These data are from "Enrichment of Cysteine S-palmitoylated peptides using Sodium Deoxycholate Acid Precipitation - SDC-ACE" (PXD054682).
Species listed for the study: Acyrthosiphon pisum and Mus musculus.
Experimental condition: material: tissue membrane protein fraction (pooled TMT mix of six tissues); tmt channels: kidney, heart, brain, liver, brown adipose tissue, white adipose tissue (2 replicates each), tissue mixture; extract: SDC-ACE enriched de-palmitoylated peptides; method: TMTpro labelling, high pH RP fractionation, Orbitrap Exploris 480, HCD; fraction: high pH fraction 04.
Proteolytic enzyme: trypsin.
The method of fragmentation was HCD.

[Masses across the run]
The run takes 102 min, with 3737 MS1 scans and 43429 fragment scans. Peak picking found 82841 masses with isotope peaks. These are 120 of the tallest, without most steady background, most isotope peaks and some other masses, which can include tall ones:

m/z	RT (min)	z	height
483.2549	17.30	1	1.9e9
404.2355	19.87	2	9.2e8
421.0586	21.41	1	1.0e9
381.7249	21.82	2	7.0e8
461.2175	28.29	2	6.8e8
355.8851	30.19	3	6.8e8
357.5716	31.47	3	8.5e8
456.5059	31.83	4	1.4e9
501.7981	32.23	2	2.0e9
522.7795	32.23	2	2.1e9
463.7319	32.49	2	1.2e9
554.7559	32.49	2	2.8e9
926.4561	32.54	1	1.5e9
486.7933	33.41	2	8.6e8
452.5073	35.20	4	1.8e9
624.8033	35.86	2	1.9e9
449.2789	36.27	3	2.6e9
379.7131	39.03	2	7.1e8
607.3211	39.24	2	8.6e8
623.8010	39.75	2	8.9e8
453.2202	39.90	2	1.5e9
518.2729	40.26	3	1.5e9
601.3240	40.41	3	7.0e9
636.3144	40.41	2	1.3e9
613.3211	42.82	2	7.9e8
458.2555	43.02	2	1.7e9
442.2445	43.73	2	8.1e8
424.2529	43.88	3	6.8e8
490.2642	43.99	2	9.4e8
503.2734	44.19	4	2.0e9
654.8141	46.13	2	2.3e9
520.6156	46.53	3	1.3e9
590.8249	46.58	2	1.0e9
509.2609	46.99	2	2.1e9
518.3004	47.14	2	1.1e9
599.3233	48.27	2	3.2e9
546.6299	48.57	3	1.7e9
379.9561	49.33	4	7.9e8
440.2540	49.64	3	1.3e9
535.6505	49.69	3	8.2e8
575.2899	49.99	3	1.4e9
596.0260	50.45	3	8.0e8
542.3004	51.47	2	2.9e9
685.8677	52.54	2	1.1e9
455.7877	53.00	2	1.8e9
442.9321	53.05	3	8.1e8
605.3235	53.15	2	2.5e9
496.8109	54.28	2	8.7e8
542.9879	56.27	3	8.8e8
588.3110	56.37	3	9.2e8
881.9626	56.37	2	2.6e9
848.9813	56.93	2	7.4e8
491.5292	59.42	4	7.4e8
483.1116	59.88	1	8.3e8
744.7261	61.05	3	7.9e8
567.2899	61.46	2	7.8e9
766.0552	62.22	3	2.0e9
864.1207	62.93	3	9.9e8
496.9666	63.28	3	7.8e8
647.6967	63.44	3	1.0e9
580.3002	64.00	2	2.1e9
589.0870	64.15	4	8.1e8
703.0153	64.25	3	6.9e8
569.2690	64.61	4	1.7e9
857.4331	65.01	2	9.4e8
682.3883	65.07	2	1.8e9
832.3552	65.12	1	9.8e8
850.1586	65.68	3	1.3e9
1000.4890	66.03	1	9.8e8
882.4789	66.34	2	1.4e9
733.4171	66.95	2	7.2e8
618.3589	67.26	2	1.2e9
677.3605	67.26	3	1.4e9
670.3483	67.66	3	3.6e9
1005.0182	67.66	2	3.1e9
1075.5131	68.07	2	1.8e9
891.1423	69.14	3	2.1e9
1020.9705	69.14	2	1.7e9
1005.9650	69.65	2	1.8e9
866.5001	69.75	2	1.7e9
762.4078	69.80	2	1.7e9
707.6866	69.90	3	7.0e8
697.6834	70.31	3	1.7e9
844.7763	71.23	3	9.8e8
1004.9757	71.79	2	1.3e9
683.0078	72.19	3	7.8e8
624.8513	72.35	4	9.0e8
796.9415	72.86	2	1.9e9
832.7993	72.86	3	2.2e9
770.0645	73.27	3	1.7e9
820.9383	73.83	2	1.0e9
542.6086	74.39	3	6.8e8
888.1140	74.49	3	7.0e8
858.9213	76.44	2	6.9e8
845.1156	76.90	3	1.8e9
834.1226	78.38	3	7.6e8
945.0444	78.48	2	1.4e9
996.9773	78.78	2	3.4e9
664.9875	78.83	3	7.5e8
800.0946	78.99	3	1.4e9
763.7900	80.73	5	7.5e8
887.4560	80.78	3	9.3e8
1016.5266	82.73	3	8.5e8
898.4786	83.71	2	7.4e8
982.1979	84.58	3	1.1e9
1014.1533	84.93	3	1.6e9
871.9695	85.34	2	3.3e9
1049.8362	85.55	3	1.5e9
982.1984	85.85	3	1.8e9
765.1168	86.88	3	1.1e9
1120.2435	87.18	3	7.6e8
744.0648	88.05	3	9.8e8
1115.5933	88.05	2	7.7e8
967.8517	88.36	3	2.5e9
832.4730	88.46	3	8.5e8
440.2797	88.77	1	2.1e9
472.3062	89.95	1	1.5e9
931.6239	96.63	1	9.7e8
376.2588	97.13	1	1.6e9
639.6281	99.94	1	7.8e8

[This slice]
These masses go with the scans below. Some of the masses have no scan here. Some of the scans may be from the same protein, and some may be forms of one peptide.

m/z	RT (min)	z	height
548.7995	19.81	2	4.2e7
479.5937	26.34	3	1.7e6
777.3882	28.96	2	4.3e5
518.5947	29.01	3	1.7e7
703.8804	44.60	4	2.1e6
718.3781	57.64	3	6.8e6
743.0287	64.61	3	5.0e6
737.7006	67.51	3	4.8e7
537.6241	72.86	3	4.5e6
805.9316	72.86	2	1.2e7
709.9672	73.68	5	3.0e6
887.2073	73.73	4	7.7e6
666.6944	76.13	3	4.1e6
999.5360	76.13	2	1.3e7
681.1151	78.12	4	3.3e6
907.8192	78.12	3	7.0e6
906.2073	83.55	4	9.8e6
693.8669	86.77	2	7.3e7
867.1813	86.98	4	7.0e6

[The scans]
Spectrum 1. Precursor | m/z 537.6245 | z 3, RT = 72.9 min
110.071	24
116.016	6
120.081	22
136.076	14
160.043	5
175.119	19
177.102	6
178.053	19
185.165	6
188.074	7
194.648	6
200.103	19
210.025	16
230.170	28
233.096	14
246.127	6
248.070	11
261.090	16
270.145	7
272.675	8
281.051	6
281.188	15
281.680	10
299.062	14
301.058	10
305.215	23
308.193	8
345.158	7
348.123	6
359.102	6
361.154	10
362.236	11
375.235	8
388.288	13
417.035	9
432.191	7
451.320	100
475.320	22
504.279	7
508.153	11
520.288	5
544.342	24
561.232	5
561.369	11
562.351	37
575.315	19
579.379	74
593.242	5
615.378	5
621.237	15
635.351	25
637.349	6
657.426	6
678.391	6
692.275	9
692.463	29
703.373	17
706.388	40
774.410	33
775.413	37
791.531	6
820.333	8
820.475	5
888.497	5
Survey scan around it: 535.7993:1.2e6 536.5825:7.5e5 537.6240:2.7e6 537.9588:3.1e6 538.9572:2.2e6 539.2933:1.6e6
Top candidate: MESC[Carbamidomethyl]LAQVLQK[TMTpro] (99%)
From: CLIP-associating protein 1 (Clasp1, Q80TV8)
Identified fragments: 233.096 = a_2, 261.090 = b_2, 281.680 = y_2-NH3^2, 305.215 = whole tag, 345.158 = internal C[Carbamidomethyl]LA, 348.123 = b_3, 361.154 = internal SC[Carbamidomethyl]L, 432.191 = internal SC[Carbamidomethyl]LA, 451.320 = y_1, 508.153 = b_4, 561.369 = y_2-H2O, 562.351 = y_2-NH3, 579.379 = y_2, 593.242 = a_5, 621.237 = b_5, 692.275 = b_6, 692.463 = y_3, 791.531 = y_4, 820.333 = b_7

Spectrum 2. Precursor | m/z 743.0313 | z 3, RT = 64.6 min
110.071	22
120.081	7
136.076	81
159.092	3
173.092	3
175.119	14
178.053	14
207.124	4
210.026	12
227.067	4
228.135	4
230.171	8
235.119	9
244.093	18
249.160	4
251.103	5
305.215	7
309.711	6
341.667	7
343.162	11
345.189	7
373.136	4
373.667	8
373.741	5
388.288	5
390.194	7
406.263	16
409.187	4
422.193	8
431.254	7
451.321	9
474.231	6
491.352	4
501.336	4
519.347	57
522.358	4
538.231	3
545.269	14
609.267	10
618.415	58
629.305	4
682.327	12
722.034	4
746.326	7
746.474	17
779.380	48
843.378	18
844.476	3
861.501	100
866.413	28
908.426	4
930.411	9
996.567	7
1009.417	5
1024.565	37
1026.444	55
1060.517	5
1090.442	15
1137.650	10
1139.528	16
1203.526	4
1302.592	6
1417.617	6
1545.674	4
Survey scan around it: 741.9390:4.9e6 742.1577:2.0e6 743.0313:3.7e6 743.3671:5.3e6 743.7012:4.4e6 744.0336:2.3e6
Top candidate: [TMTpro]-TIVQDYIC[Carbamidomethyl]SPHAESM[Oxidation]R (99%)
From: Ras-specific guanine nucleotide-releasing factor 2 (Rasgrf2, P70392)
Identified fragments: 110.071 = Imm-H, 136.076 = Imm-Y, 175.119 = y_1, 207.124 = internal PH-CO, 228.135 = internal VQ, 235.119 = internal PH, 244.093 = internal QD, 305.215 = whole tag, 341.667 = y_6-CH4SO^2, 343.162 = internal VQD, 345.189 = y_3-CH4SO, 373.667 = y_6^2, 390.194 = y_7-CH4SO^2, 406.263 = b_1, 409.187 = y_3, 422.193 = y_7^2, 474.231 = y_4-CH4SO, 491.352 = a_2, 501.336 = b_2-H2O, 519.347 = b_2, 538.231 = y_4, 545.269 = y_5-CH4SO, 609.267 = y_5, 618.415 = b_3, 682.327 = y_6-CH4SO, 746.326 = y_6, 746.474 = b_4, 779.380 = y_7-CH4SO, 843.378 = y_7, 844.476 = b_5-NH3, 861.501 = b_5, 866.413 = y_8-CH4SO, 930.411 = y_8, 996.567 = a_6, 1024.565 = b_6, 1026.444 = y_9-CH4SO, 1090.442 = y_9, 1137.650 = b_7, 1139.528 = y_10-CH4SO, 1203.526 = y_10, 1302.592 = y_11-CH4SO, 1417.617 = y_12-CH4SO, 1545.674 = y_13-CH4SO

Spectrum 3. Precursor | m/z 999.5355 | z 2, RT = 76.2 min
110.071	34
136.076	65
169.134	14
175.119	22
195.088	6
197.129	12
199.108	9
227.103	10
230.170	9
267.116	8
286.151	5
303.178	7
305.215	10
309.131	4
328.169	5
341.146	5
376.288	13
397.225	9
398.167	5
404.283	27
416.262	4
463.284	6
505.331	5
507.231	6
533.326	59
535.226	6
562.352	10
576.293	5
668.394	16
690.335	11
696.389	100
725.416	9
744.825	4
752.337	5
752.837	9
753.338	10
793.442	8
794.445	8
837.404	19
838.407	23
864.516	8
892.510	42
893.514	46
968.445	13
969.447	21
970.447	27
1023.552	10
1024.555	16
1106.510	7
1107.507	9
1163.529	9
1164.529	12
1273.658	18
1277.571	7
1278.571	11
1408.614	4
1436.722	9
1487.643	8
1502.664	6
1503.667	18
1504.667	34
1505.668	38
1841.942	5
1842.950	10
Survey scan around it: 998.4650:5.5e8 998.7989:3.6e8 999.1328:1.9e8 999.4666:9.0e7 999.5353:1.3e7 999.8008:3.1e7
Top candidate: [TMTpro]-SAVYPTSAVQMEAALR (90%)
From: Mitochondrial peptide methionine sulfoxide reductase (Msra, Q9D6Y7)
Identified fragments: 136.076 = Imm-Y, 175.119 = y_1, 305.215 = whole tag, 463.284 = b_2, 562.352 = b_3, 725.416 = b_4, 1273.658 = y_12, 1436.722 = y_13

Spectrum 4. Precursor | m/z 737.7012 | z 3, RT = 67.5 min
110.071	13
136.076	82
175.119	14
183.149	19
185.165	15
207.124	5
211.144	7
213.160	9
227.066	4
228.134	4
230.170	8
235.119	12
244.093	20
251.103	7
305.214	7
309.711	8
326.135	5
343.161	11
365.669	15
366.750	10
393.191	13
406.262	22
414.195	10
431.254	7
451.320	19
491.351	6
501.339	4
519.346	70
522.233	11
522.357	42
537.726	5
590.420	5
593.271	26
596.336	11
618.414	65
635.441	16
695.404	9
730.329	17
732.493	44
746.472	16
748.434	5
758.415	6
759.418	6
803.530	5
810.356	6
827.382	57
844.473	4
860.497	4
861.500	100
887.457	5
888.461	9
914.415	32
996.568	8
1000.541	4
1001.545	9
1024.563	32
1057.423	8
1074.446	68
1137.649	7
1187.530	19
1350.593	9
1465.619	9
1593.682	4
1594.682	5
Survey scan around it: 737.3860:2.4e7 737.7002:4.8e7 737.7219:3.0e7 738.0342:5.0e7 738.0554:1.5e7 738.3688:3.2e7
Compared with scan 2, the neutral mass is about 15.99 Da lighter. The peaks in common include scan 2's b_1, b_2, b_3, b_4, b_5, b_6, b_7 and y_1. Moved by the same mass, divided by the ion's charge: scan 2's y_3 to 393.191, y_4 to 522.233, y_5 to 593.271, y_6 to 730.329, y_6^2 to 365.669.
Top candidate: [TMTpro]-TIVQDYIC[Carbamidomethyl]SPHAESMR (99%)
From: Ras-specific guanine nucleotide-releasing factor 2 (Rasgrf2, P70392)
Identified fragments: 110.071 = Imm-H, 136.076 = Imm-Y, 175.119 = y_1, 185.165 = internal IV-CO, 207.124 = internal PH-CO, 213.160 = internal IV, 228.134 = internal VQ, 235.119 = internal PH, 244.093 = internal QD, 305.214 = whole tag, 343.161 = internal VQD, 365.669 = y_6^2, 393.191 = y_3, 406.262 = b_1, 414.195 = y_7^2, 491.351 = a_2, 501.339 = b_2-H2O, 519.346 = b_2, 522.233 = y_4, 537.726 = y_9^2, 590.420 = a_3, 593.271 = y_5, 618.414 = b_3, 730.329 = y_6, 746.472 = b_4, 810.356 = y_7-NH3, 827.382 = y_7, 844.473 = b_5-NH3, 861.500 = b_5, 914.415 = y_8, 996.568 = a_6, 1024.563 = b_6, 1057.423 = y_9-NH3, 1074.446 = y_9, 1137.649 = b_7, 1187.530 = y_10, 1350.593 = y_11, 1465.619 = y_12, 1593.682 = y_13, 1594.682 = y_13+i

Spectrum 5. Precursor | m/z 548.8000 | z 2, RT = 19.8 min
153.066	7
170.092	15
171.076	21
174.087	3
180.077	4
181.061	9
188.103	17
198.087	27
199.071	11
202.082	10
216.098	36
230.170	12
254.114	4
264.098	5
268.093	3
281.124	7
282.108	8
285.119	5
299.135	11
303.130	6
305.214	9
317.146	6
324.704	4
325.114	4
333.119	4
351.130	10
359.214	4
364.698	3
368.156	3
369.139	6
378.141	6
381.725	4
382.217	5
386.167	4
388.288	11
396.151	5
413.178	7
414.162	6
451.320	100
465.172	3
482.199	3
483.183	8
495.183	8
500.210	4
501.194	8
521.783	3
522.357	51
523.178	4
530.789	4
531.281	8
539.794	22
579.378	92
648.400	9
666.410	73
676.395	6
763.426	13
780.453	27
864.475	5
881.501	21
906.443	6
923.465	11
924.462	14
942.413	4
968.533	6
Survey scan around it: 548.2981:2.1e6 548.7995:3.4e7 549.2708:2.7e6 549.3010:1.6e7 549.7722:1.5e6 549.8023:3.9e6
Top candidate: QSTNSGAK[TMTpro] (99%)
From: Junctophilin-2 (Jph2, Q9ET78)
Identified fragments: 174.087 = internal NS-CO, 188.103 = a_2, 198.087 = b_2-H2O, 199.071 = b_2-NH3, 202.082 = internal NS, 216.098 = b_2, 285.119 = internal STN-H2O, 299.135 = b_3-H2O, 303.130 = internal STN, 305.214 = whole tag, 317.146 = b_3, 324.704 = y_4-H2O^2, 381.725 = y_5-H2O^2, 382.217 = y_5-NH3^2, 413.178 = b_4-H2O, 414.162 = b_4-NH3, 451.320 = y_1, 500.210 = b_5-H2O, 501.194 = b_5-NH3, 522.357 = y_2, 539.794 = precursor-H2O^2, 579.378 = y_3, 648.400 = y_4-H2O, 666.410 = y_4, 763.426 = y_5-NH3, 780.453 = y_5, 864.475 = y_6-NH3, 881.501 = y_6, 968.533 = y_7

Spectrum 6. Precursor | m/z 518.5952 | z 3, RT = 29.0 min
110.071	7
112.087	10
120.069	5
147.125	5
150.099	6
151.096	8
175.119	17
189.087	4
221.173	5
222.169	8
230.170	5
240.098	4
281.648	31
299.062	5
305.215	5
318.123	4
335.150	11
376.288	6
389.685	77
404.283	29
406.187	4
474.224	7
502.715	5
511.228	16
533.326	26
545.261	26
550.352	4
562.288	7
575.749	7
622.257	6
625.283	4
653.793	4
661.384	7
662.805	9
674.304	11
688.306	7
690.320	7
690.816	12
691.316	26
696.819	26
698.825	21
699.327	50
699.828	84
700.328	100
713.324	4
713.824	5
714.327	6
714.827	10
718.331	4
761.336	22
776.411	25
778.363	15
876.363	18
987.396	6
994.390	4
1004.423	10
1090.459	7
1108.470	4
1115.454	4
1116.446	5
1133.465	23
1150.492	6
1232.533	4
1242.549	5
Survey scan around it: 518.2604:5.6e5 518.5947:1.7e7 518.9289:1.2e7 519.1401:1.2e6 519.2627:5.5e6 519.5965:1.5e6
Top candidate: [TMTpro]-VEQDSEARC[Carbamidomethyl]R (99%)
From: Serine beta-lactamase-like protein LACTB, mitochondrial (Lactb, Q9EP89)
Identified fragments: 112.087 = Imm-R-NH3, 175.119 = y_1, 281.648 = y_4^2, 305.215 = whole tag, 318.123 = y_2-NH3, 335.150 = y_2, 376.288 = a_1, 389.685 = y_6^2, 404.283 = b_1, 474.224 = y_3-NH3, 502.715 = y_8-NH3^2, 511.228 = y_8^2, 533.326 = b_2, 545.261 = y_4-NH3, 562.288 = y_4, 575.749 = y_9^2, 661.384 = b_3, 674.304 = y_5-NH3, 761.336 = y_6-NH3, 776.411 = b_4, 778.363 = y_6, 876.363 = y_7-NH3, 1004.423 = y_8-NH3, 1133.465 = y_9-NH3, 1150.492 = y_9

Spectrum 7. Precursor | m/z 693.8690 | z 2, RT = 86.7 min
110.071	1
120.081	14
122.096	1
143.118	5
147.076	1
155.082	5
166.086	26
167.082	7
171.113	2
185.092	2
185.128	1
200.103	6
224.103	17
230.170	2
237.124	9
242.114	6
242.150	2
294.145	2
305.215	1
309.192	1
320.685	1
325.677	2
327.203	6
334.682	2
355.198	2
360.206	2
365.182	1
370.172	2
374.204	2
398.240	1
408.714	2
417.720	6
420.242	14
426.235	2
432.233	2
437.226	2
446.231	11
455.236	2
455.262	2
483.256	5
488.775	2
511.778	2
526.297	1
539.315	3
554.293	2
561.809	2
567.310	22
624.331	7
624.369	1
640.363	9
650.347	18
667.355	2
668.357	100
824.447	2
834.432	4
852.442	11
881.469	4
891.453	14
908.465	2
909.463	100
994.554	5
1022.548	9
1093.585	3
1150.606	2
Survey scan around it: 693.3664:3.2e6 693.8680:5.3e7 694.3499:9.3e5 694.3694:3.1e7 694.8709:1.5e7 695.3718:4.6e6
Top candidate: [TMTpro]-DFTPSGIAGAF (99%)
From: ATP synthase F(0) complex subunit f, mitochondrial (Atp5mf, P56135)
Identified fragments: 120.081 = Imm-F, 143.118 = internal GI-CO, 166.086 = y_1, 167.082 = internal PS-H2O, 171.113 = internal GI, 185.092 = internal PS, 185.128 = internal IA, 200.103 = internal AGA, 224.103 = internal PSG-H2O, 237.124 = y_2, 242.114 = internal PSG, 242.150 = internal GIA, 294.145 = y_3, 305.215 = whole tag, 355.198 = internal PSGI, 365.182 = y_4, 420.242 = b_1, 426.235 = internal PSGIA, 483.256 = internal PSGIAG, 539.315 = a_2, 567.310 = b_2, 640.363 = a_3, 650.347 = b_3-H2O, 668.357 = b_3, 824.447 = a_5, 834.432 = b_5-H2O, 852.442 = b_5, 881.469 = a_6, 891.453 = b_6-H2O, 909.463 = b_6, 994.554 = a_7, 1022.548 = b_7, 1093.585 = b_8, 1150.606 = b_9

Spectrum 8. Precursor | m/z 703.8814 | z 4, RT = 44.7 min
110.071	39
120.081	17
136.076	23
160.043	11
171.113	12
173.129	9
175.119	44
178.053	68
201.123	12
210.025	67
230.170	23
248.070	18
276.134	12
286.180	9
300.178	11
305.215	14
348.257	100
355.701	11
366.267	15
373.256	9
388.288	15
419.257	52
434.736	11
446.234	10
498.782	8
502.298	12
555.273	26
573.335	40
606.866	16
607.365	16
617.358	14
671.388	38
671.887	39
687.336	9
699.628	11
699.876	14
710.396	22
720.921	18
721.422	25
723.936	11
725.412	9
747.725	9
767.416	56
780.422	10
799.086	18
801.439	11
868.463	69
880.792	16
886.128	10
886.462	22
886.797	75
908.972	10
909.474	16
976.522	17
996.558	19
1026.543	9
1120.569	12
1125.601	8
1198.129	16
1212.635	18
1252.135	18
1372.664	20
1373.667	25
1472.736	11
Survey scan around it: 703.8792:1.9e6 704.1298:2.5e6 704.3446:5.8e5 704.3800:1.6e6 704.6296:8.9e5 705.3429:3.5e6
Top candidate: NPTYK[TMTpro]EVC[Carbamidomethyl]SEK[TMTpro]TGHAEVVR (90%)
From: Mitochondrial peptide methionine sulfoxide reductase (Msra, Q9D6Y7)
Identified fragments: 110.071 = Imm-H, 136.076 = Imm-Y, 175.119 = y_1, 305.215 = whole tag, 355.701 = y_6^2, 373.256 = y_3, 434.736 = y_8^2, 502.298 = y_4, 573.335 = y_5, 699.628 = precursor-NH3^4, 699.876 = precursor-NH3^4+i, 710.396 = y_6, 725.412 = internal YK[TMTpro]E, 767.416 = y_7, 868.463 = y_8

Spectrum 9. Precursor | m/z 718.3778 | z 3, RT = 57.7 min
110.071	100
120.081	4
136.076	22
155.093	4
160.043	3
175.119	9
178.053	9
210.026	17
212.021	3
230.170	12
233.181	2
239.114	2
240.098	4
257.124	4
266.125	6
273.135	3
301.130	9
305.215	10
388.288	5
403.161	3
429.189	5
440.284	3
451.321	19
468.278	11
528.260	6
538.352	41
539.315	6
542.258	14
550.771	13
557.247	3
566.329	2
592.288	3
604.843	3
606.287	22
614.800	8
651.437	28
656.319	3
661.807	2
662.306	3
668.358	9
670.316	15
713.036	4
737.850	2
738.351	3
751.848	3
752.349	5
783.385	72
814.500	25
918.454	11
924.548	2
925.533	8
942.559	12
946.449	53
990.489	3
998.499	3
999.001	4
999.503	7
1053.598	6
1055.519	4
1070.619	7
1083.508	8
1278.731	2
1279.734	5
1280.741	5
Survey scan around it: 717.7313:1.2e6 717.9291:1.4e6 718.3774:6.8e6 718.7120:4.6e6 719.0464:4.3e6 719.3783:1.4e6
Top candidate: [TMTpro]-YAEDYHQQYLSK[TMTpro] (99%)
From: Mitochondrial peptide methionine sulfoxide reductase (Msra, Q9D6Y7)
Identified fragments: 110.071 = Imm-H, 136.076 = Imm-Y, 257.124 = internal QQ, 266.125 = internal HQ, 273.135 = internal YH-CO, 301.130 = internal YH, 305.215 = whole tag, 429.189 = internal YHQ, 440.284 = a_1, 451.321 = y_1, 468.278 = b_1, 538.352 = y_2, 539.315 = b_2, 542.258 = b_6^2, 557.247 = internal YHQQ, 606.287 = b_7^2, 651.437 = y_3, 661.807 = b_8-NH3^2, 662.306 = b_8-NH3^2+i, 668.358 = b_3, 670.316 = b_8^2, 751.848 = b_9^2, 752.349 = b_9^2+i, 783.385 = b_4, 814.500 = y_4, 918.454 = a_5, 924.548 = y_5-H2O, 925.533 = y_5-NH3, 942.559 = y_5, 946.449 = b_5, 1053.598 = y_6-NH3, 1055.519 = a_6, 1070.619 = y_6, 1083.508 = b_6

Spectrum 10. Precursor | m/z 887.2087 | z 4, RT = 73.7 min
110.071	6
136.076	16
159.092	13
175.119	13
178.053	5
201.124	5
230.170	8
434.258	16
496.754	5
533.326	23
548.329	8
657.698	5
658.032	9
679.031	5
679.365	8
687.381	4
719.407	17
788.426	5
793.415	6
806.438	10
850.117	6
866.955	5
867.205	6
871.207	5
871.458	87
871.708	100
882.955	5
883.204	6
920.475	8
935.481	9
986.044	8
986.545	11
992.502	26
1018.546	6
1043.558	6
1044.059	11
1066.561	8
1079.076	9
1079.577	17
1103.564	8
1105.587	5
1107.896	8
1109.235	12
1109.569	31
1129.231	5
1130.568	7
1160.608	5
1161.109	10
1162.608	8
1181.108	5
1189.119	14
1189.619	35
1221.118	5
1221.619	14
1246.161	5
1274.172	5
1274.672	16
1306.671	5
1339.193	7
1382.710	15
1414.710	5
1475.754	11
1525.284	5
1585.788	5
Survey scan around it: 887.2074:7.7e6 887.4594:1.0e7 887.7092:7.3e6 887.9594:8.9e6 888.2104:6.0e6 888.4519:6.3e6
Top candidate: [TMTpro]-EVWSEGLGYADVENRVPC[Carbamidomethyl]K[TMTpro]PETVM[Oxidation]R (90%)
From: Serine beta-lactamase-like protein LACTB, mitochondrial (Lactb, Q9EP89)
Identified fragments: 136.076 = Imm-Y, 159.092 = Imm-W, 175.119 = y_1, 434.258 = b_1, 533.326 = b_2, 679.031 = y_14^3, 679.365 = y_14^3+i, 719.407 = b_3, 788.426 = b_4-H2O, 806.438 = b_4, 871.207 = precursor-CH4SO^4, 882.955 = precursor-NH3^4, 883.204 = precursor-NH3^4+i, 935.481 = b_5, 992.502 = b_6, 1103.564 = b_17^2, 1105.587 = b_7, 1162.608 = b_8, 1189.119 = y_18-CH4SO^2, 1189.619 = y_18-CH4SO^2+i, 1221.118 = y_18^2, 1221.619 = y_18^2+i

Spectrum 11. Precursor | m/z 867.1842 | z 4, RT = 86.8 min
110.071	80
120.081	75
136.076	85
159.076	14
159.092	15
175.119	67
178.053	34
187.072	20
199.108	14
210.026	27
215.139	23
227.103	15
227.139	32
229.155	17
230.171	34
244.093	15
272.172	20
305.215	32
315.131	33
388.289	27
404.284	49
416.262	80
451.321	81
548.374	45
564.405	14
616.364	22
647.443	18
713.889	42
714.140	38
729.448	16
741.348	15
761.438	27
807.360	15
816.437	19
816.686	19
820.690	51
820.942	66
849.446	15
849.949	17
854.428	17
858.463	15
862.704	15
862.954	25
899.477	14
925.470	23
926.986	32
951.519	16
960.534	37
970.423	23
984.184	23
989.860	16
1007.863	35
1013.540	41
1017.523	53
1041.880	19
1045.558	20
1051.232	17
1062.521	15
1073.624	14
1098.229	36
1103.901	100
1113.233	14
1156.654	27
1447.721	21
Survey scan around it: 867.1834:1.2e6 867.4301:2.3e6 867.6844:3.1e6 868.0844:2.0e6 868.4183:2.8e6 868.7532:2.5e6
Top candidate: [TMTpro]-VPDITEC[Carbamidomethyl]K[TMTpro]EGDVLC[Carbamidomethyl]IYEAEM[Oxidation]QWR (60%)
From: NADH dehydrogenase [ubiquinone] 1 beta subcomplex subunit 10 (Ndufb10, Q9DCS9), if the peptide is right
Identified fragments: 136.076 = Imm-Y, 159.092 = Imm-W, 175.119 = y_1, 305.215 = whole tag, 404.284 = b_1, 616.364 = b_3, 729.448 = b_4, 926.986 = b_11^2

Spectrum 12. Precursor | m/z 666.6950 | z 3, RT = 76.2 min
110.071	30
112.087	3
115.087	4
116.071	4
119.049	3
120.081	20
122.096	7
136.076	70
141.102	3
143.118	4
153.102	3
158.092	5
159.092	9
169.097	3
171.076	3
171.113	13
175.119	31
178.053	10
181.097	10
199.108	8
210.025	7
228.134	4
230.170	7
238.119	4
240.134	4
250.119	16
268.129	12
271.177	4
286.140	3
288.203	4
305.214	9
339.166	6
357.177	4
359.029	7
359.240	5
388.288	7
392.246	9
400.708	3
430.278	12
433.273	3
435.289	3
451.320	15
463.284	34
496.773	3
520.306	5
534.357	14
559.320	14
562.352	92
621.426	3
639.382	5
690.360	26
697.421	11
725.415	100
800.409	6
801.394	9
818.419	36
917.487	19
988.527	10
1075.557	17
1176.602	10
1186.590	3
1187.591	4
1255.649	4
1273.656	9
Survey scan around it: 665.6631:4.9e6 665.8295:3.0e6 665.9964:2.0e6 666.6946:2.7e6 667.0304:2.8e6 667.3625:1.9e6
Same neutral mass as scan 3, in a different charge state and at about the same time. The peaks in common include that scan's b_2, b_3, b_4, y_1 and y_12.
Top candidate: [TMTpro]-SAVYPTSAVQMEAALR (99%)
From: Mitochondrial peptide methionine sulfoxide reductase (Msra, Q9D6Y7)
Identified fragments: 112.087 = Imm-R-NH3, 136.076 = Imm-Y, 143.118 = internal AV-CO, 158.092 = y_1-NH3, 171.113 = internal AV, 175.119 = y_1, 181.097 = internal PT-H2O, 199.108 = internal PT, 228.134 = internal VQ, 268.129 = internal PTS-H2O, 271.177 = y_2-NH3, 286.140 = internal PTS, 288.203 = y_2, 305.214 = whole tag, 357.177 = internal PTSA, 359.240 = y_3, 392.246 = b_1, 400.708 = y_7-H2O^2, 430.278 = y_4, 435.289 = a_2, 463.284 = b_2, 534.357 = a_3, 559.320 = y_5, 562.352 = b_3, 690.360 = y_6, 697.421 = a_4, 725.415 = b_4, 800.409 = y_7-H2O, 801.394 = y_7-NH3, 818.419 = y_7, 917.487 = y_8, 988.527 = y_9, 1075.557 = y_10, 1176.602 = y_11, 1255.649 = y_12-H2O, 1273.656 = y_12

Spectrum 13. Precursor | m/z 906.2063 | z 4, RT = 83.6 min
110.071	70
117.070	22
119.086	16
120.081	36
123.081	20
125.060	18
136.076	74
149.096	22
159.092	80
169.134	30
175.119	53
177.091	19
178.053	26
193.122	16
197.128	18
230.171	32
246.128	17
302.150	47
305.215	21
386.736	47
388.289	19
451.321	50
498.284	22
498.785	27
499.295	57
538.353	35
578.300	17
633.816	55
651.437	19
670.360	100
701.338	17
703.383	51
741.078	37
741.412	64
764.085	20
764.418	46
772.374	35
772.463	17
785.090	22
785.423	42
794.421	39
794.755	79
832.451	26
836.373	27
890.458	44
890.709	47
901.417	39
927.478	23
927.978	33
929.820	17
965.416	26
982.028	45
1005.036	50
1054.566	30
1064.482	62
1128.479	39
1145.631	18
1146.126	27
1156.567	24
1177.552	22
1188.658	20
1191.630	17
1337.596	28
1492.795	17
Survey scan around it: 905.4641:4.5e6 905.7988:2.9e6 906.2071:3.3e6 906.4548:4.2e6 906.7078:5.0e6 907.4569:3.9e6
Top candidate: [TMTpro]-RVPDITEC[Carbamidomethyl]K[TMTpro]EGDVLC[Carbamidomethyl]IYEAEM[Oxidation]QWR (90%)
From: NADH dehydrogenase [ubiquinone] 1 beta subcomplex subunit 10 (Ndufb10, Q9DCS9)
Identified fragments: 136.076 = Imm-Y, 159.092 = Imm-W, 175.119 = y_1, 305.215 = whole tag, 386.736 = b_4^2, 670.360 = b_12^3, 701.338 = y_5-CH4SO, 703.383 = b_13^3, 741.078 = b_14^3, 741.412 = b_14^3+i, 772.374 = y_6-CH4SO, 772.463 = b_4, 794.421 = b_15^3, 794.755 = b_15^3+i, 836.373 = y_6, 901.417 = y_7-CH4SO, 965.416 = y_7, 1005.036 = b_12^2, 1054.566 = b_13^2, 1064.482 = y_8-CH4SO, 1128.479 = y_8, 1337.596 = y_10-CH4SO

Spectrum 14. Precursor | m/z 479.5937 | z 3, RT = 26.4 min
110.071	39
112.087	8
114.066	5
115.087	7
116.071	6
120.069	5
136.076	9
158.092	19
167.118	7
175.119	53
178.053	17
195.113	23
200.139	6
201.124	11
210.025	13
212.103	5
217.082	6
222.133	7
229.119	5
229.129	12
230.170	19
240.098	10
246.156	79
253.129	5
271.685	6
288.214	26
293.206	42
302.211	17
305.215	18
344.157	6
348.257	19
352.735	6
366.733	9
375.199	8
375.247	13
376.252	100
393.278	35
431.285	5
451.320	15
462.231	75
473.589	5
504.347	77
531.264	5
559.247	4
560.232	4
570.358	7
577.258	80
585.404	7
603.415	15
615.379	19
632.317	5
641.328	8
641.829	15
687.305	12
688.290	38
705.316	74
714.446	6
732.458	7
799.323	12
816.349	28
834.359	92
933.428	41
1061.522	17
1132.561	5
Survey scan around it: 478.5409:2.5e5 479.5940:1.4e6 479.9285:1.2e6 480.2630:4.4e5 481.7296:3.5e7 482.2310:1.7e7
Top candidate: AK[TMTpro]VEQDSEAR (99%)
From: Serine beta-lactamase-like protein LACTB, mitochondrial (Lactb, Q9EP89)
Identified fragments: 112.087 = Imm-R-NH3, 158.092 = y_1-NH3, 175.119 = y_1, 201.124 = internal VE-CO, 217.082 = internal SE, 229.119 = internal VE, 229.129 = y_2-NH3, 246.156 = y_2, 293.206 = b_3-H2O^2, 302.211 = b_3^2, 305.215 = whole tag, 344.157 = y_6-H2O^2, 366.733 = b_4^2, 375.199 = y_3, 462.231 = y_4, 473.589 = precursor-H2O^3, 504.347 = b_2, 559.247 = y_5-H2O, 560.232 = y_5-NH3, 577.258 = y_5, 585.404 = b_3-H2O, 603.415 = b_3, 687.305 = y_6-H2O, 688.290 = y_6-NH3, 705.316 = y_6, 714.446 = b_4-H2O, 732.458 = b_4, 816.349 = y_7-H2O, 834.359 = y_7, 933.428 = y_8

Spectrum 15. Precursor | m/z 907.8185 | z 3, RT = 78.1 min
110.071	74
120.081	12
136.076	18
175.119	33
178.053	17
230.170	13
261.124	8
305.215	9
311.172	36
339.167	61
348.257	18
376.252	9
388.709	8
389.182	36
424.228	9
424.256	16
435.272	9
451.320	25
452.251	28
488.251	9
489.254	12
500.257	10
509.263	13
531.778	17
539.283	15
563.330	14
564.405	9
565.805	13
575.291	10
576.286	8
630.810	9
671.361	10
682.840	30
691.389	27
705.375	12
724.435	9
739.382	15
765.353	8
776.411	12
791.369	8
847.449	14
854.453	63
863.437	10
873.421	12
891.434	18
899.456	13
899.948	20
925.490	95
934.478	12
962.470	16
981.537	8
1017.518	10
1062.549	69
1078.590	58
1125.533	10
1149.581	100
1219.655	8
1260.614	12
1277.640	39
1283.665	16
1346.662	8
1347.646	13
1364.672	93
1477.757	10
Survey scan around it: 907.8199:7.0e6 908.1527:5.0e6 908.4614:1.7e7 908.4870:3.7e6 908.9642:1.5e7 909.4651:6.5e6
Top candidate: [TMTpro]-AAEEAASTLASSIHPEQC[Carbamidomethyl]IK[TMTpro] (99%)
From: CLIP-associating protein 1 (Clasp1, Q80TV8)
Identified fragments: 110.071 = Imm-H, 305.215 = whole tag, 348.257 = a_1, 376.252 = b_1, 451.320 = y_1, 564.405 = y_2, 705.375 = b_4, 724.435 = y_3, 776.411 = b_5, 847.449 = b_6, 934.478 = b_7, 981.537 = y_5, 1017.518 = b_8-H2O, 1078.590 = y_6, 1219.655 = b_10

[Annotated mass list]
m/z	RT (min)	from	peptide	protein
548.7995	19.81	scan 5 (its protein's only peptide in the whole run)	QSTNSGAK[TMTpro]	Jph2 (rests on one peptide)
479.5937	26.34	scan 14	AK[TMTpro]VEQDSEAR	Lactb
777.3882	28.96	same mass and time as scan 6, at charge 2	[TMTpro]-VEQDSEARC[Carbamidomethyl]R	Lactb
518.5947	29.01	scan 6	[TMTpro]-VEQDSEARC[Carbamidomethyl]R	Lactb
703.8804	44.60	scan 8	NPTYK[TMTpro]EVC[Carbamidomethyl]SEK[TMTpro]TGHAEVVR	Msra
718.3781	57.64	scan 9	[TMTpro]-YAEDYHQQYLSK[TMTpro]	Msra
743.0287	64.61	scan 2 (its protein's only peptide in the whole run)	[TMTpro]-TIVQDYIC[Carbamidomethyl]SPHAESM[Oxidation]R	Rasgrf2 (rests on one peptide)
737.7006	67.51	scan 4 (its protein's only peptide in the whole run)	[TMTpro]-TIVQDYIC[Carbamidomethyl]SPHAESMR	Rasgrf2 (rests on one peptide)
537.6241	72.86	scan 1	MESC[Carbamidomethyl]LAQVLQK[TMTpro]	Clasp1
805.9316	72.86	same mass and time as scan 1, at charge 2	MESC[Carbamidomethyl]LAQVLQK[TMTpro]	Clasp1
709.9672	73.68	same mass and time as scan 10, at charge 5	[TMTpro]-EVWSEGLGYADVENRVPC[Carbamidomethyl]K[TMTpro]PETVM[Oxidation]R	Lactb
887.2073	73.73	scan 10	[TMTpro]-EVWSEGLGYADVENRVPC[Carbamidomethyl]K[TMTpro]PETVM[Oxidation]R	Lactb
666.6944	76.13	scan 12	[TMTpro]-SAVYPTSAVQMEAALR	Msra
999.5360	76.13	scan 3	[TMTpro]-SAVYPTSAVQMEAALR	Msra
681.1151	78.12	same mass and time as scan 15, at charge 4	[TMTpro]-AAEEAASTLASSIHPEQC[Carbamidomethyl]IK[TMTpro]	Clasp1
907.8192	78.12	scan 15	[TMTpro]-AAEEAASTLASSIHPEQC[Carbamidomethyl]IK[TMTpro]	Clasp1
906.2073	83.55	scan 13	[TMTpro]-RVPDITEC[Carbamidomethyl]K[TMTpro]EGDVLC[Carbamidomethyl]IYEAEM[Oxidation]QWR	Ndufb10
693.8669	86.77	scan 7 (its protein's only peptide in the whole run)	[TMTpro]-DFTPSGIAGAF	Atp5mf (rests on one peptide)
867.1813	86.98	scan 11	[TMTpro]-VPDITEC[Carbamidomethyl]K[TMTpro]EGDVLC[Carbamidomethyl]IYEAEM[Oxidation]QWR (uncertain)	Ndufb10, if the peptide is right

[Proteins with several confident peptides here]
- Scans 1 and 15: 2 peptides of CLIP-associating protein 1 (Clasp1, Q80TV8). These scans cover residues 5-15 and 1403-1422 of its 1535 residues.
- Scans 3, 8, 9 and 12: 3 peptides of Mitochondrial peptide methionine sulfoxide reductase (Msra, Q9D6Y7). These scans cover residues 100-118, 157-172 and 201-212 of its 233 residues.
- Scans 6, 10 and 14: 3 peptides of Serine beta-lactamase-like protein LACTB, mitochondrial (Lactb, Q9EP89). These scans cover residues 135-159 and 269-280 of its 551 residues.